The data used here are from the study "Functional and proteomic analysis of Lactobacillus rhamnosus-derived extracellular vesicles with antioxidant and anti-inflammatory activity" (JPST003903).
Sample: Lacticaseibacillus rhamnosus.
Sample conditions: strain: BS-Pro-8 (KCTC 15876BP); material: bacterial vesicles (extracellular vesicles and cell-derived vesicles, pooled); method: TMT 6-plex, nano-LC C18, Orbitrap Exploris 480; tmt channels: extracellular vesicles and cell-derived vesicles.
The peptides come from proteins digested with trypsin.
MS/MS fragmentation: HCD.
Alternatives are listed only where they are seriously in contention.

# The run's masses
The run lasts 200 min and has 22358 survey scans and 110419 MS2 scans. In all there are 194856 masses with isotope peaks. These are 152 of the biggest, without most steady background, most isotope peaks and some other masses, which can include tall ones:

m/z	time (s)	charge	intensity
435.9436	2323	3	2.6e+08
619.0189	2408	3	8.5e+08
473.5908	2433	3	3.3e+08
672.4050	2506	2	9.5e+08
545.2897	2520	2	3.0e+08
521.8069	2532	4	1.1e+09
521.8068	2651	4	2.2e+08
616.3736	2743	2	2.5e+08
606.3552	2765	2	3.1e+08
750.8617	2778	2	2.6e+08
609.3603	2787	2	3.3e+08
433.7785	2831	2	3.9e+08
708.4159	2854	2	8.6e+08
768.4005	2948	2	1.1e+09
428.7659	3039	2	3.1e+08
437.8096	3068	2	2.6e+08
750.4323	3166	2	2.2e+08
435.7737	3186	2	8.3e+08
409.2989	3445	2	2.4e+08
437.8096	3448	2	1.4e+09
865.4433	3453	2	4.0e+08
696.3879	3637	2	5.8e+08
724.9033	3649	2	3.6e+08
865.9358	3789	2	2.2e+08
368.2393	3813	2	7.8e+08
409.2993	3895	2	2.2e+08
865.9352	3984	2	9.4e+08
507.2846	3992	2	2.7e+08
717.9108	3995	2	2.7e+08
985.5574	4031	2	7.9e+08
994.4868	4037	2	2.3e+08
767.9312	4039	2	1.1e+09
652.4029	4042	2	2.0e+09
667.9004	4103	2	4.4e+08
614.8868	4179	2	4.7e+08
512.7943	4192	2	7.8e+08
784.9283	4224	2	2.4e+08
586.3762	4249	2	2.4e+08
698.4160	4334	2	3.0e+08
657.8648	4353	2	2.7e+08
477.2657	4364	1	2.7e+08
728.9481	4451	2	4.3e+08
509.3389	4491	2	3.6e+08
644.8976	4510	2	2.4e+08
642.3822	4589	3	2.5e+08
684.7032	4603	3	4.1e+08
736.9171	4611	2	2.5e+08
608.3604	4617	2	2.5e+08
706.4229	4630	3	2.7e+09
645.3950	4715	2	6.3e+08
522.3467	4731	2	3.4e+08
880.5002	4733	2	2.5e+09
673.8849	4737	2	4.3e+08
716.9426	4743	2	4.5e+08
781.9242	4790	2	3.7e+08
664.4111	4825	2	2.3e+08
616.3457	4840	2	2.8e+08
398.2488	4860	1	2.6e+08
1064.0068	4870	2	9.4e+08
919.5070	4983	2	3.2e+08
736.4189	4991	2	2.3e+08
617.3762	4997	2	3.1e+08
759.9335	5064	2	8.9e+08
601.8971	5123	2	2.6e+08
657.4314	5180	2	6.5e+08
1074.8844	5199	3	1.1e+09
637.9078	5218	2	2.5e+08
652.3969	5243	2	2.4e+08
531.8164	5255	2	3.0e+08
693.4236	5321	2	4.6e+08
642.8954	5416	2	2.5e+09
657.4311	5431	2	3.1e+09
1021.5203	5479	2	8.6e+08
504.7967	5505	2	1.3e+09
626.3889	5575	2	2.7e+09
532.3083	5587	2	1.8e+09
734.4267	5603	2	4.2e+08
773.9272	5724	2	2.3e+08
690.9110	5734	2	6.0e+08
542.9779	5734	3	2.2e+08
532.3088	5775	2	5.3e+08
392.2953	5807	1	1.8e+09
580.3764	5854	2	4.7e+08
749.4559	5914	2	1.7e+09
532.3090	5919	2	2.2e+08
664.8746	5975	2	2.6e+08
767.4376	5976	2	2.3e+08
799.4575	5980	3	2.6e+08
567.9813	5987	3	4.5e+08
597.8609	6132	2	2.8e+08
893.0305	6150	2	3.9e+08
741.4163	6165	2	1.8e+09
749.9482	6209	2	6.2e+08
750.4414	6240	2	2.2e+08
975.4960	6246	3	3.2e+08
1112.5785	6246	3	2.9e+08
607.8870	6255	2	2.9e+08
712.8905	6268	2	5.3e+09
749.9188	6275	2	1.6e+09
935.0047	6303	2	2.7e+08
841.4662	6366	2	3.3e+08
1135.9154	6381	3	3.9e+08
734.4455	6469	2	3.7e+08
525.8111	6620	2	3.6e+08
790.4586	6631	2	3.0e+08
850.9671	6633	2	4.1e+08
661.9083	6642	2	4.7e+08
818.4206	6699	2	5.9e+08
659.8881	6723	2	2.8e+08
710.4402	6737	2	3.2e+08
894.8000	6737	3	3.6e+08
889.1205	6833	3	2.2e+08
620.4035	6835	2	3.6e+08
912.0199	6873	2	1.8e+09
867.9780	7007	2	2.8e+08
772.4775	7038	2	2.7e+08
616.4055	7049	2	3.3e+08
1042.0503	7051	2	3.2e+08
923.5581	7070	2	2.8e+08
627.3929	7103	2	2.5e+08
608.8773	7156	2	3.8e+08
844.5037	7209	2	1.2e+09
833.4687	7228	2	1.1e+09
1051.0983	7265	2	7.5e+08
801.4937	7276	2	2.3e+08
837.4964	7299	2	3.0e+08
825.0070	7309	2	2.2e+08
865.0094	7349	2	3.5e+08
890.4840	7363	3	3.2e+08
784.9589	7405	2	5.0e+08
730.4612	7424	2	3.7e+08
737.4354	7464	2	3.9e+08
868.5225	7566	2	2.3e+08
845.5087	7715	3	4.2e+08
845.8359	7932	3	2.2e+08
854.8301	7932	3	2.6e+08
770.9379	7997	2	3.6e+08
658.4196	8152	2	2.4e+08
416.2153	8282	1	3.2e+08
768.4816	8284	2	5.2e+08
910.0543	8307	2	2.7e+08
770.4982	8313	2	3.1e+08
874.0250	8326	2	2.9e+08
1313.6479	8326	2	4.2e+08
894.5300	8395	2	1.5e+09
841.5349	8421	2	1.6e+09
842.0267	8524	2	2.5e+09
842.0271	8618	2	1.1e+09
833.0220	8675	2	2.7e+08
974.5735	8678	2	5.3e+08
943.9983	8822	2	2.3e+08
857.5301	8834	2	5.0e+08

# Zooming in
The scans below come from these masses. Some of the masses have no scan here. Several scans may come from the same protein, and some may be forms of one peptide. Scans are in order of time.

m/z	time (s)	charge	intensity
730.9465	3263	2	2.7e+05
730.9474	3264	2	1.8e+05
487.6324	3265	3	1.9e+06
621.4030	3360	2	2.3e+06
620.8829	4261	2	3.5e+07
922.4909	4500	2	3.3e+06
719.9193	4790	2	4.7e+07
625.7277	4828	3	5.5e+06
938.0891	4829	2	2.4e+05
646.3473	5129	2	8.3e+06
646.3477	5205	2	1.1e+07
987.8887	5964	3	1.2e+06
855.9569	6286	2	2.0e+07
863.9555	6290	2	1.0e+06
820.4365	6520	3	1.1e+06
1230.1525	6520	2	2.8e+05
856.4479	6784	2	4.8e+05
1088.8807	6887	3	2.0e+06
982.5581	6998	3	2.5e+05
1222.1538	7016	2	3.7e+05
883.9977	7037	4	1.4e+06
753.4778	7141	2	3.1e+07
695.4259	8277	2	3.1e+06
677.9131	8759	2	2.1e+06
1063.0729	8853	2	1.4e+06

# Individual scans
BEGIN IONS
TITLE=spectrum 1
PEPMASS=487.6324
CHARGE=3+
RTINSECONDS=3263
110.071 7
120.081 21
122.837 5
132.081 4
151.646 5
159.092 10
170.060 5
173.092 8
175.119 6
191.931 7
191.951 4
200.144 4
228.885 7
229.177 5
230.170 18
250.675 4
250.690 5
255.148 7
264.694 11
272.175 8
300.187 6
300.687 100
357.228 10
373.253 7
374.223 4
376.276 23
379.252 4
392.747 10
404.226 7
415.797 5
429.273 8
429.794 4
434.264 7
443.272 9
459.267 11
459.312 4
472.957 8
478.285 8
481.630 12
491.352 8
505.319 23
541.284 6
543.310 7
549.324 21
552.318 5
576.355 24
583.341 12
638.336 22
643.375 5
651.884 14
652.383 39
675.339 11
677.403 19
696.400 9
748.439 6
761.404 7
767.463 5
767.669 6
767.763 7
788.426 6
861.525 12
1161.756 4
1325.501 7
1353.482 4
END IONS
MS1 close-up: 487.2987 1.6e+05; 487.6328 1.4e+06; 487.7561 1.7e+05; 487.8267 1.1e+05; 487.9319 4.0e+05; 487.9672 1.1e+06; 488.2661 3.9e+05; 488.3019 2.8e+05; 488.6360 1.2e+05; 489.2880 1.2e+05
Annotated peaks: [(376.276, "y1 +K(tmt)"), (505.319, "y2 +E"), (576.355, "y3 +A"), (677.403, "y4 +T"), (748.439, "y5 +A"), (861.525, "y6 +L"), (300.687, "b3++ +(tmt)-RVD"), (357.228, "b4++ +L"), (392.747, "b5++ +A"), (443.272, "b6++ +T"), (543.310, "b8++ +AE"), (583.341, "b3-NH3"), (767.463, "b5-NH3"), (434.264, "b6-H2O++"), (481.630, "precursor-H2O+++"), (173.092, "int(AT)"), (230.170, "whole tag")]
Rank 1: (tmt)-RVDLATAEK(tmt), probability 0.99
Probably mixed in: (tmt)-TFAFQPHQTR/3 at m/z 487.93, with y1 175.119, y3 404.226, b2 478.285, y4 541.284, b3 549.324, y5 638.336

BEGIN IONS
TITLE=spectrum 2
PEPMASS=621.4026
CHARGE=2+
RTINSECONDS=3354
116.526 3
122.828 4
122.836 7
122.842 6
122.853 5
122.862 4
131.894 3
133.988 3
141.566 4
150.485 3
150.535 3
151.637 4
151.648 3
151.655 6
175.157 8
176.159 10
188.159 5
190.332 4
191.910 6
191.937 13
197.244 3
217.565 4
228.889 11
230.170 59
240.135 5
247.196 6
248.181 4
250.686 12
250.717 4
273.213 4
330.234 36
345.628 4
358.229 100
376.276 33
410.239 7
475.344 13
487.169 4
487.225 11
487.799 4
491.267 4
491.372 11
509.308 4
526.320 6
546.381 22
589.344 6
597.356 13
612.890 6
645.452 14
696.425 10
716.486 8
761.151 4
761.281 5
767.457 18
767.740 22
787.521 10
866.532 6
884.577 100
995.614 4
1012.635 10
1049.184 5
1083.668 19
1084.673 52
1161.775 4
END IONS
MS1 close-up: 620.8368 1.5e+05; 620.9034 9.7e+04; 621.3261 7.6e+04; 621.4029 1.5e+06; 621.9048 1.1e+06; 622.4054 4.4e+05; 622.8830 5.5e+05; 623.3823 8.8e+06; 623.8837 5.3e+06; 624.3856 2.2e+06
Annotated peaks: [(376.276, "y1 +K(tmt)"), (475.344, "y2 +V"), (546.381, "y3 +A"), (645.452, "y4 +V"), (716.486, "y5 +A"), (787.521, "y6 +A"), (884.577, "y7 +P"), (358.229, "b1 +(tmt)-Q"), (526.320, "b3 +PA"), (597.356, "b4 +A"), (696.425, "b5 +V"), (767.457, "b6 +A"), (866.532, "b7 +V"), (330.234, "a1"), (612.890, "precursor-NH3++"), (240.135, "int(PAA)"), (410.239, "int(PAAVA)"), (509.308, "int(PAAVAV)"), (230.170, "whole tag")]
Rank 1: (tmt)-QPAAVAVK(tmt), probability 0.99

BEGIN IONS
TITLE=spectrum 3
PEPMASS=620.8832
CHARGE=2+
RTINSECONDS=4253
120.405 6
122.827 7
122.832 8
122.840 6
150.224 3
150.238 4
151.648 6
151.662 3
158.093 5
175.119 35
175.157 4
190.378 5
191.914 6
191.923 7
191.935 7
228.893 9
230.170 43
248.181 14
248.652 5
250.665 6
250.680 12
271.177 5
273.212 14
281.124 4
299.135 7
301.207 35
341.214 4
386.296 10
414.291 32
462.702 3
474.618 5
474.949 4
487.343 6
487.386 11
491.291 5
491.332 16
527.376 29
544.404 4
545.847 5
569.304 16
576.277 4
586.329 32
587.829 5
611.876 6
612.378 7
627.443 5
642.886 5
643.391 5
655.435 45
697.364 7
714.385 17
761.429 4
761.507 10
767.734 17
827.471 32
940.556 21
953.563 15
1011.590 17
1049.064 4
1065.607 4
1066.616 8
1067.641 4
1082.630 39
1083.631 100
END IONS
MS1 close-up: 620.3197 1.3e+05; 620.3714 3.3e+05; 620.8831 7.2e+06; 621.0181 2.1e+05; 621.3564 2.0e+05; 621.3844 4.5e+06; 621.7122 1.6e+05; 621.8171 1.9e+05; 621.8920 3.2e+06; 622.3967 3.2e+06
Annotated peaks: [(175.119, "y1 +R"), (586.329, "y6"), (714.385, "y7 +Q"), (827.471, "y8 +I"), (940.556, "y9 +I"), (301.207, "b1 +(tmt)-A"), (414.291, "b2 +I"), (527.376, "b3 +I"), (655.435, "b4 +Q"), (953.563, "b8"), (158.093, "y1-NH3"), (271.177, "y2-NH3"), (569.304, "y6-NH3"), (697.364, "y7-NH3"), (273.212, "a1"), (386.296, "a2"), (627.443, "a4"), (611.876, "precursor-H2O++"), (299.135, "int(PGGS)"), (230.170, "whole tag"), (612.378, "precursor-H2O++ M+1")]
Rank 1: (tmt)-AIIQPGGSIR, probability 0.99

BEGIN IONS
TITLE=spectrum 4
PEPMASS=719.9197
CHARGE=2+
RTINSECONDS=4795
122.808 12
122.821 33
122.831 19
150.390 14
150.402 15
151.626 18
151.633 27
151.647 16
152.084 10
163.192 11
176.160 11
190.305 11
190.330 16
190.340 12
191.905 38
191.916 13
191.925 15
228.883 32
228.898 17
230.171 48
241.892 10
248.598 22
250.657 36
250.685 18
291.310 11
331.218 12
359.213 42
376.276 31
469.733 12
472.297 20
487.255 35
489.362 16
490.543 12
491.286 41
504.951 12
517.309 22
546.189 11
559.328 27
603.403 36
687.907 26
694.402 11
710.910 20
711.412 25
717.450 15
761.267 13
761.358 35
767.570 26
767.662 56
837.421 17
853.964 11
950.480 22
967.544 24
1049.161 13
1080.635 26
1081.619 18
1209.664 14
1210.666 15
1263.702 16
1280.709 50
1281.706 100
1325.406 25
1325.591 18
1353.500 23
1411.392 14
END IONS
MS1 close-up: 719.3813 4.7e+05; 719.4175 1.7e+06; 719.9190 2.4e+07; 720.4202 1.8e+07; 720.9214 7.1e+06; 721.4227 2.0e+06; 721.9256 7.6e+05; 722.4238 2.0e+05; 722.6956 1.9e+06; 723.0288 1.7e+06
Annotated peaks: [(376.276, "y1 +K(tmt)"), (489.362, "y2 +I"), (603.403, "y3 +N"), (717.450, "y4 +N"), (967.544, "y6 +SY"), (1080.635, "y7 +L"), (359.213, "b1 +(tmt)-E"), (472.297, "b2 +L"), (559.328, "b3 +S"), (950.480, "b6 +YNN"), (331.218, "a1"), (710.910, "precursor-H2O++"), (711.412, "precursor-NH3++"), (230.171, "whole tag")]
Rank 1: (tmt)-ELSYNNIK(tmt), probability 0.99

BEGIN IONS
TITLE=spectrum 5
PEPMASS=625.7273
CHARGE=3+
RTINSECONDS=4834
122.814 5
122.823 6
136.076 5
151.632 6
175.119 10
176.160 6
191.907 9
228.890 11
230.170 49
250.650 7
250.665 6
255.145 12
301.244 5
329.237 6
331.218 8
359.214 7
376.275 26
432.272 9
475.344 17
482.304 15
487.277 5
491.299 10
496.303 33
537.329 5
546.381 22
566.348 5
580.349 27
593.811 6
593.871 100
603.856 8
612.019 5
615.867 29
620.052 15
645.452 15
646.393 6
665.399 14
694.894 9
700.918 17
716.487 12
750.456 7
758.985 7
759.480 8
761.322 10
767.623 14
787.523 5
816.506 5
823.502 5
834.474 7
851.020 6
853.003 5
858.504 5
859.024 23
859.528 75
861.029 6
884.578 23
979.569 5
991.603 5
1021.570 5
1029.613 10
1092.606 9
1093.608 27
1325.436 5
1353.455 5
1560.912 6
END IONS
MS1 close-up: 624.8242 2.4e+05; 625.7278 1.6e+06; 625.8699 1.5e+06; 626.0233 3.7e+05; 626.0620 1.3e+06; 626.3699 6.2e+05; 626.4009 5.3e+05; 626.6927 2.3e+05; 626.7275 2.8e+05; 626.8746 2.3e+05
Against scan 2, this peptide measures about 633.37 Da heavier. Shared peaks include that scan's y1, y2, y3, y4, y5, y6 and y7. Moved by the same mass: scan 2's b1 to 991.603 (b4 here).
Annotated peaks: [(376.275, "y1 +K(tmt)"), (475.344, "y2 +V"), (546.381, "y3 +A"), (645.452, "y4 +V"), (716.487, "y5 +A"), (787.523, "y6 +A"), (884.578, "y7 +P"), (758.985, "y10++ +FK(tmt)Q"), (359.214, "b1 +(tmt)-E"), (432.272, "b3++ +FK(tmt)"), (991.603, "b4 +Q"), (496.303, "b4++"), (580.349, "b6++ +PA"), (615.867, "b7++ +A"), (665.399, "b8++ +V"), (700.918, "b9++ +A"), (750.456, "b10++ +V"), (331.218, "a1"), (620.052, "precursor-NH3+++"), (230.170, "whole tag"), (759.480, "y10++ M+1")]
Rank 1: (tmt)-EFK(tmt)QPAAVAVK(tmt), probability 0.99

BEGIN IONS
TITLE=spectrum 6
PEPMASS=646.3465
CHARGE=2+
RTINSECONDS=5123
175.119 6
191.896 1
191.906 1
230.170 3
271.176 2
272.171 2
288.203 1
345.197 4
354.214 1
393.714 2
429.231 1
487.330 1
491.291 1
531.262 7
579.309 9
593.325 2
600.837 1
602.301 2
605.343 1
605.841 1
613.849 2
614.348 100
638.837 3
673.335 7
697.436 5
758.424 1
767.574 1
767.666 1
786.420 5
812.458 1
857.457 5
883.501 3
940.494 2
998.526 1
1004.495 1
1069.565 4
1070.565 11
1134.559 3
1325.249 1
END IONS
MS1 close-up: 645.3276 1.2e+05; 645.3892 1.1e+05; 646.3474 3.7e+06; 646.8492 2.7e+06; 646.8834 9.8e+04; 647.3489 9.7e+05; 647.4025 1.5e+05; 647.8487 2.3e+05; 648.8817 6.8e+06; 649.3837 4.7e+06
Annotated peaks: [(175.119, "y1 +R"), (288.203, "y2 +L"), (345.197, "b1 +(tmt)-D"), (531.262, "b3 +AD"), (602.301, "b4 +A"), (673.335, "b5 +A"), (786.420, "b6 +L"), (857.457, "b7 +A"), (1004.495, "b8 +M(ox)"), (271.176, "y2-NH3"), (697.436, "y7-CH4SO"), (812.458, "y8-CH4SO"), (883.501, "y9-CH4SO"), (940.494, "b8-CH4SO"), (758.424, "a6"), (614.348, "precursor-CH4SO++"), (230.170, "whole tag")]
Rank 1: (tmt)-DADAALAM(ox)LR, probability 0.99

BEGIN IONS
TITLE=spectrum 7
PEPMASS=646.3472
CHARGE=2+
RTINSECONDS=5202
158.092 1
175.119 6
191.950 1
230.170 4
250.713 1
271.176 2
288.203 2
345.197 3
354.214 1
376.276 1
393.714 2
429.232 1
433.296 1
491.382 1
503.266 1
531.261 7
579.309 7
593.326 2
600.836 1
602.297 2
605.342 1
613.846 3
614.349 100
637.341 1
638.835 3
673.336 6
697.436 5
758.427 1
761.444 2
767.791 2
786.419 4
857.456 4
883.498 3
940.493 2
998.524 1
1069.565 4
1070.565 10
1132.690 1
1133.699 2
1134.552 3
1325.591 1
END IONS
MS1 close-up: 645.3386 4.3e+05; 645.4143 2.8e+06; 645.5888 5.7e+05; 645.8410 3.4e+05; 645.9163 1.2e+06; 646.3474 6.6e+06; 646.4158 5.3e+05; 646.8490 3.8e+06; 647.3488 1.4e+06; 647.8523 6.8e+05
Same precursor as scan 6. Shared peaks include scan 6's b1, b3, b4, b5, b6, b7, y1 and y2.
Annotated peaks: [(175.119, "y1 +R"), (288.203, "y2 +L"), (345.197, "b1 +(tmt)-D"), (531.261, "b3 +AD"), (602.297, "b4 +A"), (673.336, "b5 +A"), (786.419, "b6 +L"), (857.456, "b7 +A"), (158.092, "y1-NH3"), (271.176, "y2-NH3"), (697.436, "y7-CH4SO"), (883.498, "y9-CH4SO"), (940.493, "b8-CH4SO"), (503.266, "a3"), (758.427, "a6"), (614.349, "precursor-CH4SO++"), (637.341, "precursor-H2O++"), (230.170, "whole tag")]
Rank 1: (tmt)-DADAALAM(ox)LR, probability 0.99

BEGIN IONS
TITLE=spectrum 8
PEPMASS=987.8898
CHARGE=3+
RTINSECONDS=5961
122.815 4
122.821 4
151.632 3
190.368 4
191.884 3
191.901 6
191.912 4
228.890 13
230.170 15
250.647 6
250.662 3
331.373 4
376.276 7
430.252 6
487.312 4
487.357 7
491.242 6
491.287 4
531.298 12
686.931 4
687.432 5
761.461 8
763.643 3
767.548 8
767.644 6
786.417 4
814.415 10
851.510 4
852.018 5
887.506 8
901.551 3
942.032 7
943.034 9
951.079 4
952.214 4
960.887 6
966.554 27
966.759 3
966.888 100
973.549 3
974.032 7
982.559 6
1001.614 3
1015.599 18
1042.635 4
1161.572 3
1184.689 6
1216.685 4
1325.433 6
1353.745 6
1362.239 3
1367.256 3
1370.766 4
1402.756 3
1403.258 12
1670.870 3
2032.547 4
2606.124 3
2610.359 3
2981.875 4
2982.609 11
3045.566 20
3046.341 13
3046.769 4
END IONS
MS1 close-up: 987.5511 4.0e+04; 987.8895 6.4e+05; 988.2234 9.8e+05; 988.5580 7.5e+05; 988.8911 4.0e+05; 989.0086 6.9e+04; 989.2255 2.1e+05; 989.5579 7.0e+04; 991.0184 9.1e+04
Annotated peaks: [(376.276, "y1 +K(tmt)"), (1015.599, "y7"), (686.931, "y8++ +K(tmt)"), (851.510, "y11++ +TEV"), (430.252, "b2 +(tmt)-AE"), (531.298, "b3 +T"), (814.415, "b6 +PAD"), (1161.572, "b9 +M(ox)TV"), (974.032, "b14++"), (786.417, "a6"), (966.554, "precursor-CH4SO+++"), (230.170, "whole tag"), (687.432, "y8++ M+1"), (852.018, "y11++ M+1")]
Rank 1: (tmt)-AETPADM(ox)TVVTEVK(tmt)PTEAQLK(tmt), probability 0.90

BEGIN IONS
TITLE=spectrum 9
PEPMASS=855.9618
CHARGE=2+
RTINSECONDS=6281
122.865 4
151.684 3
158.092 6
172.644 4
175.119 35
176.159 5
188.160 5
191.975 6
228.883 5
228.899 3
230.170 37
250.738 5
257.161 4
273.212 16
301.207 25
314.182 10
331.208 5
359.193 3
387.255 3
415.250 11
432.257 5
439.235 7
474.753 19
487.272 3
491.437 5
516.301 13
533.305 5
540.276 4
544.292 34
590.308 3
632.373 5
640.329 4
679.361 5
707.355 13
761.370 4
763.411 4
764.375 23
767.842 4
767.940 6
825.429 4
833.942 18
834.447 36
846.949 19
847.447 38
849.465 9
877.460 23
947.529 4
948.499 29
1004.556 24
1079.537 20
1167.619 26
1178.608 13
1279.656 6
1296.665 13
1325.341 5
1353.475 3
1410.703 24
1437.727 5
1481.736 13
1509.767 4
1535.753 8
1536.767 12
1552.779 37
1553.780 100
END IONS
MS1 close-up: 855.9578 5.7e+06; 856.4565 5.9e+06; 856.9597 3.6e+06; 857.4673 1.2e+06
Annotated peaks: [(175.119, "y1 +R"), (331.208, "y3 +GV"), (432.257, "y4 +T"), (533.305, "y5 +T"), (632.373, "y6 +V"), (763.411, "y7 +M"), (834.447, "y8 +A"), (947.529, "y9 +I"), (1004.556, "y10 +G"), (1167.619, "y11 +Y"), (1296.665, "y12 +E"), (1410.703, "y13 +N"), (301.207, "b1 +(tmt)-A"), (415.250, "b2 +N"), (544.292, "b3 +E"), (707.355, "b4 +Y"), (764.375, "b5 +G"), (877.460, "b6 +I"), (948.499, "b7 +A"), (1079.537, "b8 +M"), (1178.608, "b9 +V"), (1279.656, "b10 +T"), (1437.727, "b12 +TG"), (158.092, "y1-NH3"), (257.161, "y2-NH3"), (314.182, "y3-NH3"), (273.212, "a1"), (387.255, "a2"), (516.301, "a3"), (679.361, "a4"), (849.465, "a6"), (846.949, "precursor-H2O++"), (847.447, "precursor-NH3++"), (359.193, "int(VTTG)"), (230.170, "whole tag")]
Rank 1: (tmt)-ANEYGIAMVTTGVR, probability 0.99

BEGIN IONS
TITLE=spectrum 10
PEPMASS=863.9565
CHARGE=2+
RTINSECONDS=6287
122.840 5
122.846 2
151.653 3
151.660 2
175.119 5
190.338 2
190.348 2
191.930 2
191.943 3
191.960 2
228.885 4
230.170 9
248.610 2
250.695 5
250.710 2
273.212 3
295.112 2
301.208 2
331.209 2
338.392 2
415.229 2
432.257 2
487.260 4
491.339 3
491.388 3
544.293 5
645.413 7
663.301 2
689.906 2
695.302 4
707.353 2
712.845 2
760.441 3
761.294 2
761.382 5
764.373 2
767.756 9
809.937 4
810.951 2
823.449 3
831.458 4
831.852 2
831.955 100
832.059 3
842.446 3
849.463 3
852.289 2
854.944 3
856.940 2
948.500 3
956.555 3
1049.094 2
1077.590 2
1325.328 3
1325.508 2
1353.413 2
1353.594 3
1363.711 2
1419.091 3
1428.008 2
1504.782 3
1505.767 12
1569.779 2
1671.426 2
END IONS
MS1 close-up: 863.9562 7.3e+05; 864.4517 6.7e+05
Against scan 9, the neutral mass is about 15.99 Da heavier. The peaks in common include that scan's b1, b3, b4, b5, b7, y1, y3 and y4.
Annotated peaks: [(175.119, "y1 +R"), (331.209, "y3 +GV"), (432.257, "y4 +T"), (301.208, "b1 +(tmt)-A"), (544.293, "b3 +NE"), (707.353, "b4 +Y"), (764.373, "b5 +G"), (948.500, "b7 +IA"), (415.229, "y4-NH3"), (956.555, "y10-CH4SO"), (273.212, "a1"), (831.955, "precursor-CH4SO++"), (854.944, "precursor-H2O++"), (230.170, "whole tag")]
Rank 1: (tmt)-ANEYGIAM(ox)VTTGVR, probability 0.90

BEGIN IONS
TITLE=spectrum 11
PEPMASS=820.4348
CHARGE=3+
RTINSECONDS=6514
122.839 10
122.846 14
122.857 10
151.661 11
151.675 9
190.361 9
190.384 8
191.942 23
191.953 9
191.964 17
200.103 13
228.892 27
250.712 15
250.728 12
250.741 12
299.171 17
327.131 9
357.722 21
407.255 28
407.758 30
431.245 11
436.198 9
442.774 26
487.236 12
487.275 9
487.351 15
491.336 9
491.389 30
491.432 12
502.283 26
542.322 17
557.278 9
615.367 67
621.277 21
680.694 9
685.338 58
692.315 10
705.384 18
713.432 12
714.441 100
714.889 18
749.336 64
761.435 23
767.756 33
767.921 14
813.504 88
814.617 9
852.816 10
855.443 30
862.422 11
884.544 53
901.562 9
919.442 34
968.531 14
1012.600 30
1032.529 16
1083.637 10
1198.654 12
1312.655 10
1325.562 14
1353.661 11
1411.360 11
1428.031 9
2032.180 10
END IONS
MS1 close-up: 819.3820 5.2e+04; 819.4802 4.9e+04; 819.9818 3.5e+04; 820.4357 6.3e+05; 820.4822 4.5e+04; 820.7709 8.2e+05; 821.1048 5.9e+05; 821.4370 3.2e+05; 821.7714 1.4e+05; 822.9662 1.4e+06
Annotated peaks: [(436.198, "y3 +M(ox)NR"), (621.277, "y5 +GQ"), (692.315, "y6 +A"), (749.336, "y7 +G"), (862.422, "y8 +I"), (919.442, "y9 +G"), (1032.529, "y10 +L"), (431.245, "b2 +(tmt)-SN"), (502.283, "b3 +A"), (615.367, "b4 +I"), (714.441, "b5 +V"), (813.504, "b6 +V"), (884.544, "b7 +A"), (1012.600, "b8 +Q"), (1083.637, "b9 +A"), (1198.654, "b10 +D"), (557.278, "y5-CH4SO"), (685.338, "y7-CH4SO"), (855.443, "y9-CH4SO"), (968.531, "y10-CH4SO"), (1312.655, "y13-CH4SO"), (200.103, "int(AQ)"), (299.171, "int(NAI)")]
Rank 1: (tmt)-SNAIVVAQADQTLGIGAGQM(ox)NR, probability 0.99

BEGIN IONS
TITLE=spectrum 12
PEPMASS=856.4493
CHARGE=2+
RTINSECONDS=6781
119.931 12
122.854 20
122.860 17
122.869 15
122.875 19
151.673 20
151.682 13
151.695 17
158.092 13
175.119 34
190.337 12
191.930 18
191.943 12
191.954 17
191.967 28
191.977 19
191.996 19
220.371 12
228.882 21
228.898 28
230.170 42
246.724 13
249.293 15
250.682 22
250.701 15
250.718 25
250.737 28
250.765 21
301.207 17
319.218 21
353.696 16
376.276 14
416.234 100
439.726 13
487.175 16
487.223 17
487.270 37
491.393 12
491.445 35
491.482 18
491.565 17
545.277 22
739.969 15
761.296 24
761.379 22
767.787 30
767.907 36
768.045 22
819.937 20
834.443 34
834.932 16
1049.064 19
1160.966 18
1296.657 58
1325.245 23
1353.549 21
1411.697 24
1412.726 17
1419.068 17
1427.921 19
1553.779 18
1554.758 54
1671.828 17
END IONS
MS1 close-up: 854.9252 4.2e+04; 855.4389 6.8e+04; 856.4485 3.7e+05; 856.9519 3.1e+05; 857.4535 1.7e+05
Against scan 9, the neutral mass is about 0.97 Da heavier. The peaks in common include that scan's b1, y1, y8 and y12. Moved by the same mass: scan 9's b2 to 416.234, b3 to 545.277, y13 to 1411.697.
Annotated peaks: [(175.119, "y1 +R"), (834.443, "y8"), (1296.657, "y12"), (1411.697, "y13 +N(deam)"), (301.207, "b1 +(tmt)-A"), (416.234, "b2 +N(deam)"), (545.277, "b3 +E"), (158.092, "y1-NH3"), (230.170, "whole tag")]
Rank 1: (tmt)-AN(deam)EYGIAMVTTGVR, probability 0.60

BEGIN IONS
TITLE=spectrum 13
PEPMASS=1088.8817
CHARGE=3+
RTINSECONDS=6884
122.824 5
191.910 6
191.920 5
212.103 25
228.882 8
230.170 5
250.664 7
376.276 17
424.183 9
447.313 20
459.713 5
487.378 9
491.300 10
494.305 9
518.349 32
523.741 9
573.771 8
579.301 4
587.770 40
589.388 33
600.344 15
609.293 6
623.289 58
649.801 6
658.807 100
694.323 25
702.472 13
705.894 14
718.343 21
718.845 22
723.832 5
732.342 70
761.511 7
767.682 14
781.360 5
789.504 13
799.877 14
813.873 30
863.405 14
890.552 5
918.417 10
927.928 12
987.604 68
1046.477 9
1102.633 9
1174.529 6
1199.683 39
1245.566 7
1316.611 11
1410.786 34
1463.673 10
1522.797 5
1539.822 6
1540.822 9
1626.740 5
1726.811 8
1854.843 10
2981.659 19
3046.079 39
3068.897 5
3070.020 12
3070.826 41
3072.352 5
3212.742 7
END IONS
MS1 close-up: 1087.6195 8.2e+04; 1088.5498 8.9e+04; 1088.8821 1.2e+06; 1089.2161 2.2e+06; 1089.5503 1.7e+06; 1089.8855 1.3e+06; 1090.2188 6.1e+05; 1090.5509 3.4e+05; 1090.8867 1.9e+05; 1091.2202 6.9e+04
Annotated peaks: [(376.276, "y1 +K(tmt)"), (447.313, "y2 +A"), (518.349, "y3 +A"), (589.388, "y4 +A"), (702.472, "y5 +L"), (789.504, "y6 +S"), (890.552, "y7 +T"), (987.604, "y8 +P"), (494.305, "y8++"), (1102.633, "y9 +D"), (1199.683, "y10 +P"), (600.344, "y10++"), (1410.786, "y12 +PN"), (705.894, "y12++"), (1539.822, "y13 +E"), (579.301, "b3 +(tmt)-YGE"), (694.323, "b4 +N(deam)"), (781.360, "b5 +S"), (918.417, "b6 +H"), (459.713, "b6++"), (1046.477, "b7 +Q"), (523.741, "b7++"), (1174.529, "b8 +Q"), (587.770, "b8++"), (1245.566, "b9 +A"), (623.289, "b9++"), (1316.611, "b10 +A"), (658.807, "b10++"), (1463.673, "b11 +F"), (732.342, "b11++"), (1626.740, "b12 +Y"), (813.873, "b12++"), (863.405, "b13++ +V"), (1854.843, "b14 +E"), (927.928, "b14++"), (1522.797, "y13-NH3"), (649.801, "b10-H2O++"), (723.832, "b11-NH3++"), (212.103, "int(PN)"), (424.183, "int(PNPD)"), (230.170, "whole tag"), (1540.822, "y13 M+1")]
Rank 1: (tmt)-YGEN(deam)SHQQAAFYVEPNPDPTSLAAAK(tmt), probability 0.99

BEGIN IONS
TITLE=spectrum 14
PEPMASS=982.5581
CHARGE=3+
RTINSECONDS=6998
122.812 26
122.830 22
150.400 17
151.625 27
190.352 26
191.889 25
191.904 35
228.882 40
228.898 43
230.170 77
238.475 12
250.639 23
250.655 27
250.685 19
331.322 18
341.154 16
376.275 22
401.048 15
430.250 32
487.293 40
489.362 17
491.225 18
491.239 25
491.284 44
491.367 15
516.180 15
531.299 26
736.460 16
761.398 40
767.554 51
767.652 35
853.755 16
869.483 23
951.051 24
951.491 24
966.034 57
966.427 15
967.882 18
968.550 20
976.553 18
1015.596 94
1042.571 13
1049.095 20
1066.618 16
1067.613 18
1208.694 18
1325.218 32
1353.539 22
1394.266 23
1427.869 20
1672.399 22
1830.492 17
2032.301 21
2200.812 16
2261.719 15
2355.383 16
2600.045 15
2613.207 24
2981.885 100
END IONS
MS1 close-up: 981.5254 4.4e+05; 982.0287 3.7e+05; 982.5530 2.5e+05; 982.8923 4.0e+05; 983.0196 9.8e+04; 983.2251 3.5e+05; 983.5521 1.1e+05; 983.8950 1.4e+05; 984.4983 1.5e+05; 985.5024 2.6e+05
Against scan 8, this peptide measures about 16.00 Da lighter. Shared peaks include that scan's b2, b3, y1 and y7. Moved by the same mass, divided by the ion's charge: scan 8's b14++ to 966.034.
Annotated peaks: [(376.275, "y1 +K(tmt)"), (489.362, "y2 +L"), (1015.596, "y7"), (736.460, "y9++ +VK(tmt)"), (1066.618, "y15++"), (430.250, "b2 +(tmt)-AE"), (531.299, "b3 +T"), (966.034, "b14++"), (976.553, "precursor-H2O+++"), (230.170, "whole tag")]
Rank 1: (tmt)-AETPADMTVVTEVK(tmt)PTEAQLK(tmt), probability 0.90

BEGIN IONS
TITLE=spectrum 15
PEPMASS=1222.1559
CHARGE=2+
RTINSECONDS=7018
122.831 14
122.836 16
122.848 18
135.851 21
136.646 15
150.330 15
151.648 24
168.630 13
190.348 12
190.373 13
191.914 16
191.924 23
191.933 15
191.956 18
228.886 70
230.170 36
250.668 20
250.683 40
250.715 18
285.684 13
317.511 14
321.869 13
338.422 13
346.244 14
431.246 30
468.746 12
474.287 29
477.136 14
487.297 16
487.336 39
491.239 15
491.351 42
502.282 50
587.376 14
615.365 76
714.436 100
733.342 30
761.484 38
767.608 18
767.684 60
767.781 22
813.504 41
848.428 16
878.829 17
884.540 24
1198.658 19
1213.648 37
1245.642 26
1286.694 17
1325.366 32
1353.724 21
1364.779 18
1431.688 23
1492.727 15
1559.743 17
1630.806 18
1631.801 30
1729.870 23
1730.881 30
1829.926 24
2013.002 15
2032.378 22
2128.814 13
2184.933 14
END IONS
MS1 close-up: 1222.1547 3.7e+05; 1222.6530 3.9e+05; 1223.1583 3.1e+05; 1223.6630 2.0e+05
Relative to scan 11, this peptide measures about 15.99 Da lighter. The peaks in common include scan 11's b2, b3, b4, b5, b6, b7 and b10. Shifted by that mass: that scan's y7 to 733.342.
Annotated peaks: [(733.342, "y7"), (1245.642, "y12"), (1431.688, "y14 +AD"), (1559.743, "y15 +Q"), (1630.806, "y16 +A"), (1729.870, "y17 +V"), (431.246, "b2 +(tmt)-SN"), (502.282, "b3 +A"), (615.365, "b4 +I"), (714.436, "b5 +V"), (813.504, "b6 +V"), (884.540, "b7 +A"), (1198.658, "b10 +QAD"), (474.287, "a3"), (587.376, "a4"), (1213.648, "precursor-NH3++"), (230.170, "whole tag"), (1631.801, "y16 M+1"), (1730.881, "y17 M+1")]
Rank 1: (tmt)-SNAIVVAQADQTLGIGAGQMNR, probability 0.90

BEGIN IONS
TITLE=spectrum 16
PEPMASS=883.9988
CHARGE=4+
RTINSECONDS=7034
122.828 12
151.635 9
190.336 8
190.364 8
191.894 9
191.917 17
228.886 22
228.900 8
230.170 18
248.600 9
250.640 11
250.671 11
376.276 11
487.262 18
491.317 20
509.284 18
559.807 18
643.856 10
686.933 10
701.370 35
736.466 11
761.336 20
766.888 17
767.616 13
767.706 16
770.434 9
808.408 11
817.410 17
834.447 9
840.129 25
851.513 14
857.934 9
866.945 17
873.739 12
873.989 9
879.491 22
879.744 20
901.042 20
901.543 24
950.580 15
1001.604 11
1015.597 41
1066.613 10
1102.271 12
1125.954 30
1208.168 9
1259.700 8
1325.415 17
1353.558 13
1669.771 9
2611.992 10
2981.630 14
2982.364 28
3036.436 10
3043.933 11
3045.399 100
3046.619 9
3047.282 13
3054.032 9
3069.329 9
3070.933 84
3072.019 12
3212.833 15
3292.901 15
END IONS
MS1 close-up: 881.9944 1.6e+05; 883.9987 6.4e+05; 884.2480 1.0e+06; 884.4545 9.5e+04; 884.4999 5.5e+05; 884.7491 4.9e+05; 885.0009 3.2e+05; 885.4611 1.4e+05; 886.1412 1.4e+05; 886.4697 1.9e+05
Relative to scan 14, this peptide measures about 587.31 Da heavier. The peaks in common include that scan's y1, y7, y9++ and y15++. Shifted by that mass, divided by the ion's charge: scan 14's b14++ to 1259.700 (b17++ here).
Annotated peaks: [(376.276, "y1 +K(tmt)"), (1015.597, "y7"), (686.933, "y8++ +K(tmt)"), (736.466, "y9++ +V"), (491.317, "y9+++"), (851.513, "y11++ +TE"), (901.042, "y12++ +V"), (950.580, "y13++ +V"), (1066.613, "y15++ +MT"), (1208.168, "y18++ +PAD"), (509.284, "b5++"), (559.807, "b6++ +T"), (643.856, "b8++ +PA"), (701.370, "b9++ +D"), (766.888, "b10++ +M"), (817.410, "b11++ +T"), (866.945, "b12++ +V"), (1259.700, "b17++"), (840.129, "b17+++"), (808.408, "b11-H2O++"), (857.934, "b12-H2O++"), (879.491, "precursor-H2O++++"), (879.744, "precursor-NH3++++"), (230.170, "whole tag"), (901.543, "y12++ M+1")]
Rank 1: (tmt)-DDK(tmt)AETPADMTVVTEVK(tmt)PTEAQLK(tmt), probability 0.99

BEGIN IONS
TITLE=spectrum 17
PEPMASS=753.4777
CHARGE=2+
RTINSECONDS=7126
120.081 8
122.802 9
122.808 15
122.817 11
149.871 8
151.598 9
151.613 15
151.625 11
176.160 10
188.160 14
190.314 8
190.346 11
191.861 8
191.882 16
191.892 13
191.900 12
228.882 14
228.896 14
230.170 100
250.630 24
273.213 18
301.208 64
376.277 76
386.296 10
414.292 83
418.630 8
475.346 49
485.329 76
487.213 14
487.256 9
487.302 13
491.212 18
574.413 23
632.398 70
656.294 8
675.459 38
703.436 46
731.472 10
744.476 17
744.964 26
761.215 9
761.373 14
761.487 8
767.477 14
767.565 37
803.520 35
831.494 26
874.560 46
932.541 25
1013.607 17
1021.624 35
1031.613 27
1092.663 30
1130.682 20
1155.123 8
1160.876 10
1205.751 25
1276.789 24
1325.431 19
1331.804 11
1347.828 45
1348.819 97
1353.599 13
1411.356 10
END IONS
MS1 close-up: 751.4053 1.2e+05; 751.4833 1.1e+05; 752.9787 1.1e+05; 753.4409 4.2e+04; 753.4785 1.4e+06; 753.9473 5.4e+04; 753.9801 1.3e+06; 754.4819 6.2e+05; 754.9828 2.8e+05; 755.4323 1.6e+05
Annotated peaks: [(376.277, "y1 +K(tmt)"), (475.346, "y2 +V"), (574.413, "y3 +V"), (675.459, "y4 +T"), (803.520, "y5 +Q"), (874.560, "y6 +A"), (1021.624, "y7 +F"), (1092.663, "y8 +A"), (1205.751, "y9 +L"), (301.208, "b1 +(tmt)-A"), (414.292, "b2 +L"), (485.329, "b3 +A"), (632.398, "b4 +F"), (703.436, "b5 +A"), (831.494, "b6 +Q"), (932.541, "b7 +T"), (1031.613, "b8 +V"), (1130.682, "b9 +V"), (1013.607, "b8-H2O"), (273.213, "a1"), (386.296, "a2"), (744.476, "precursor-H2O++"), (744.964, "precursor-NH3++"), (120.081, "F immonium"), (230.170, "whole tag")]
Rank 1: (tmt)-ALAFAQTVVK(tmt), probability 0.99

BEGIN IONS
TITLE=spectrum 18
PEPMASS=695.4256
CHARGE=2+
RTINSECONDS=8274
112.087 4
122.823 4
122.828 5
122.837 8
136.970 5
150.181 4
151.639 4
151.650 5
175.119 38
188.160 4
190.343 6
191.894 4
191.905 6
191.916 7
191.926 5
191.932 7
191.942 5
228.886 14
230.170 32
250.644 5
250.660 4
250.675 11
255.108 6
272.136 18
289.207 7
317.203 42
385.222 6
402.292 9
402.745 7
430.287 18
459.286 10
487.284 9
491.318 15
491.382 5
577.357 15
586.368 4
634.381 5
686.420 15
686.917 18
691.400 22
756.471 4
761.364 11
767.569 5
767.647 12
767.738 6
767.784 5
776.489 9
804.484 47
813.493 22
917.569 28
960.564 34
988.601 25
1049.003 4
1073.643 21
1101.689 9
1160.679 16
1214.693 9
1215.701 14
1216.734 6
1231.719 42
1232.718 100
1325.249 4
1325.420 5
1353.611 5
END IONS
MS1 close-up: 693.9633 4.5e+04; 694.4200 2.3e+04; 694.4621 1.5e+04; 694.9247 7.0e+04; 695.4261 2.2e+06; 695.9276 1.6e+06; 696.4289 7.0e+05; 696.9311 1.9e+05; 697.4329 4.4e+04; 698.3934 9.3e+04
Annotated peaks: [(175.119, "y1 +R"), (586.368, "y5"), (756.471, "y7 +GI"), (813.493, "y8 +G"), (960.564, "y9 +F"), (1073.643, "y10 +I"), (317.203, "b1 +(tmt)-S"), (430.287, "b2 +I"), (577.357, "b3 +F"), (634.381, "b4 +G"), (691.400, "b5 +G"), (804.484, "b6 +I"), (917.569, "b7 +I"), (988.601, "b8 +A"), (1101.689, "b9 +L"), (272.136, "y2-NH3"), (385.222, "y3-NH3"), (289.207, "a1"), (402.292, "a2"), (776.489, "a6"), (686.420, "precursor-H2O++"), (686.917, "precursor-NH3++"), (112.087, "R-NH3 immonium"), (230.170, "whole tag")]
Rank 1: (tmt)-SIFGGIIALNR, probability 0.99

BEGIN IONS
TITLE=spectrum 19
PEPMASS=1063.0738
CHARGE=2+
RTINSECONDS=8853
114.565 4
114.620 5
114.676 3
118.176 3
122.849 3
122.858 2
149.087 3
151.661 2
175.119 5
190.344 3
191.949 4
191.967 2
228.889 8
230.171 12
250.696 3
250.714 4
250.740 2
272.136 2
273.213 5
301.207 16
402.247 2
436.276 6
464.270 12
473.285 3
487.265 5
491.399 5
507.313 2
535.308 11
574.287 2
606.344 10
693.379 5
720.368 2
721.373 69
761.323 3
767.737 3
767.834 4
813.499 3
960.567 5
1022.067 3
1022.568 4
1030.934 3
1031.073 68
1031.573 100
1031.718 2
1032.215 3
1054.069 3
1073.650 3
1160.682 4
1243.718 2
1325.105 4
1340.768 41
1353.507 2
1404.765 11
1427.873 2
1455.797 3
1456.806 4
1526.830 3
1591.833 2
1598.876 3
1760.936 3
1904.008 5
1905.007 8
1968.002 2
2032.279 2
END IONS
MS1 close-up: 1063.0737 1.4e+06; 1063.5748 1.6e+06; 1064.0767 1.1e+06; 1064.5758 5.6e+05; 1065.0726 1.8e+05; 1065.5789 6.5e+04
Relative to scan 18, the neutral mass is about 735.30 Da heavier. Recurring here: that scan's y1, y8, y9 and y10.
Annotated peaks: [(175.119, "y1 +R"), (402.247, "y3 +LN"), (473.285, "y4 +A"), (813.499, "y8"), (960.567, "y9 +F"), (1073.650, "y10 +I"), (1160.682, "y11 +S"), (1404.765, "y13 +PM(ox)"), (301.207, "b1 +(tmt)-A"), (464.270, "b2 +Y"), (535.308, "b3 +A"), (606.344, "b4 +A"), (721.373, "b5 +D"), (272.136, "y2-NH3"), (1243.718, "y12-CH4SO"), (1340.768, "y13-CH4SO"), (1455.797, "y14-CH4SO"), (1526.830, "y15-CH4SO"), (1760.936, "y17-CH4SO"), (273.213, "a1"), (436.276, "a2"), (507.313, "a3"), (693.379, "a5"), (1031.073, "precursor-CH4SO++"), (1054.069, "precursor-H2O++"), (230.171, "whole tag"), (1031.573, "precursor-CH4SO++ M+1"), (1456.806, "y14-CH4SO M+1")]
Rank 1: (tmt)-AYAADPM(ox)SIFGGIIALNR, probability 0.99

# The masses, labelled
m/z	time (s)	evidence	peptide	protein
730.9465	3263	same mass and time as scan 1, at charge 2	(tmt)-RVDLATAEK(tmt)	purH
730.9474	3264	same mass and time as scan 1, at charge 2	(tmt)-RVDLATAEK(tmt)	purH
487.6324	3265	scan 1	(tmt)-RVDLATAEK(tmt)	purH
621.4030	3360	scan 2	(tmt)-QPAAVAVK(tmt)	purH
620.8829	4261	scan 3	(tmt)-AIIQPGGSIR	purH
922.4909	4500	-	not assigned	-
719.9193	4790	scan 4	(tmt)-ELSYNNIK(tmt)	purH
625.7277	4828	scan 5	(tmt)-EFK(tmt)QPAAVAVK(tmt)	purH
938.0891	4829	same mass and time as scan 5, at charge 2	(tmt)-EFK(tmt)QPAAVAVK(tmt)	purH
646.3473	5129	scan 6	(tmt)-DADAALAM(ox)LR	purH
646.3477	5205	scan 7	(tmt)-DADAALAM(ox)LR	purH
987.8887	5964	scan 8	(tmt)-AETPADM(ox)TVVTEVK(tmt)PTEAQLK(tmt)	purH
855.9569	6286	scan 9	(tmt)-ANEYGIAMVTTGVR	purH
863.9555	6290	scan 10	(tmt)-ANEYGIAM(ox)VTTGVR	purH
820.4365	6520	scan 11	(tmt)-SNAIVVAQADQTLGIGAGQM(ox)NR	purH
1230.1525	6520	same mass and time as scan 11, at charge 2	(tmt)-SNAIVVAQADQTLGIGAGQM(ox)NR	purH
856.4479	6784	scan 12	(tmt)-AN(deam)EYGIAMVTTGVR (uncertain)	purH, if the peptide is right
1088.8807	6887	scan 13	(tmt)-YGEN(deam)SHQQAAFYVEPNPDPTSLAAAK(tmt)	purH
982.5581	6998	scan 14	(tmt)-AETPADMTVVTEVK(tmt)PTEAQLK(tmt)	purH
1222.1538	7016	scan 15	(tmt)-SNAIVVAQADQTLGIGAGQMNR	purH
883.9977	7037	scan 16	(tmt)-DDK(tmt)AETPADMTVVTEVK(tmt)PTEAQLK(tmt)	purH
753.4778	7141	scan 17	(tmt)-ALAFAQTVVK(tmt)	purH
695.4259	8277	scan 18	(tmt)-SIFGGIIALNR	purH
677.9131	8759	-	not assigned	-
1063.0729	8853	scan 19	(tmt)-AYAADPM(ox)SIFGGIIALNR	purH

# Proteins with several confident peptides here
- Scans 1, 2, 3, 4, 5, 6, 7, 8, 9, 10, 11, 13, 14, 15, 16, 17, 18 and 19: 14 peptides of Bifunctional purine biosynthesis protein PurH (purH, A0A0M2G5V7). These scans cover residues 207-232, 238-266, 286-312, 371-404, 408-429, 473-482 and 490-503 of its 507 residues. Scan 12 may belong here too.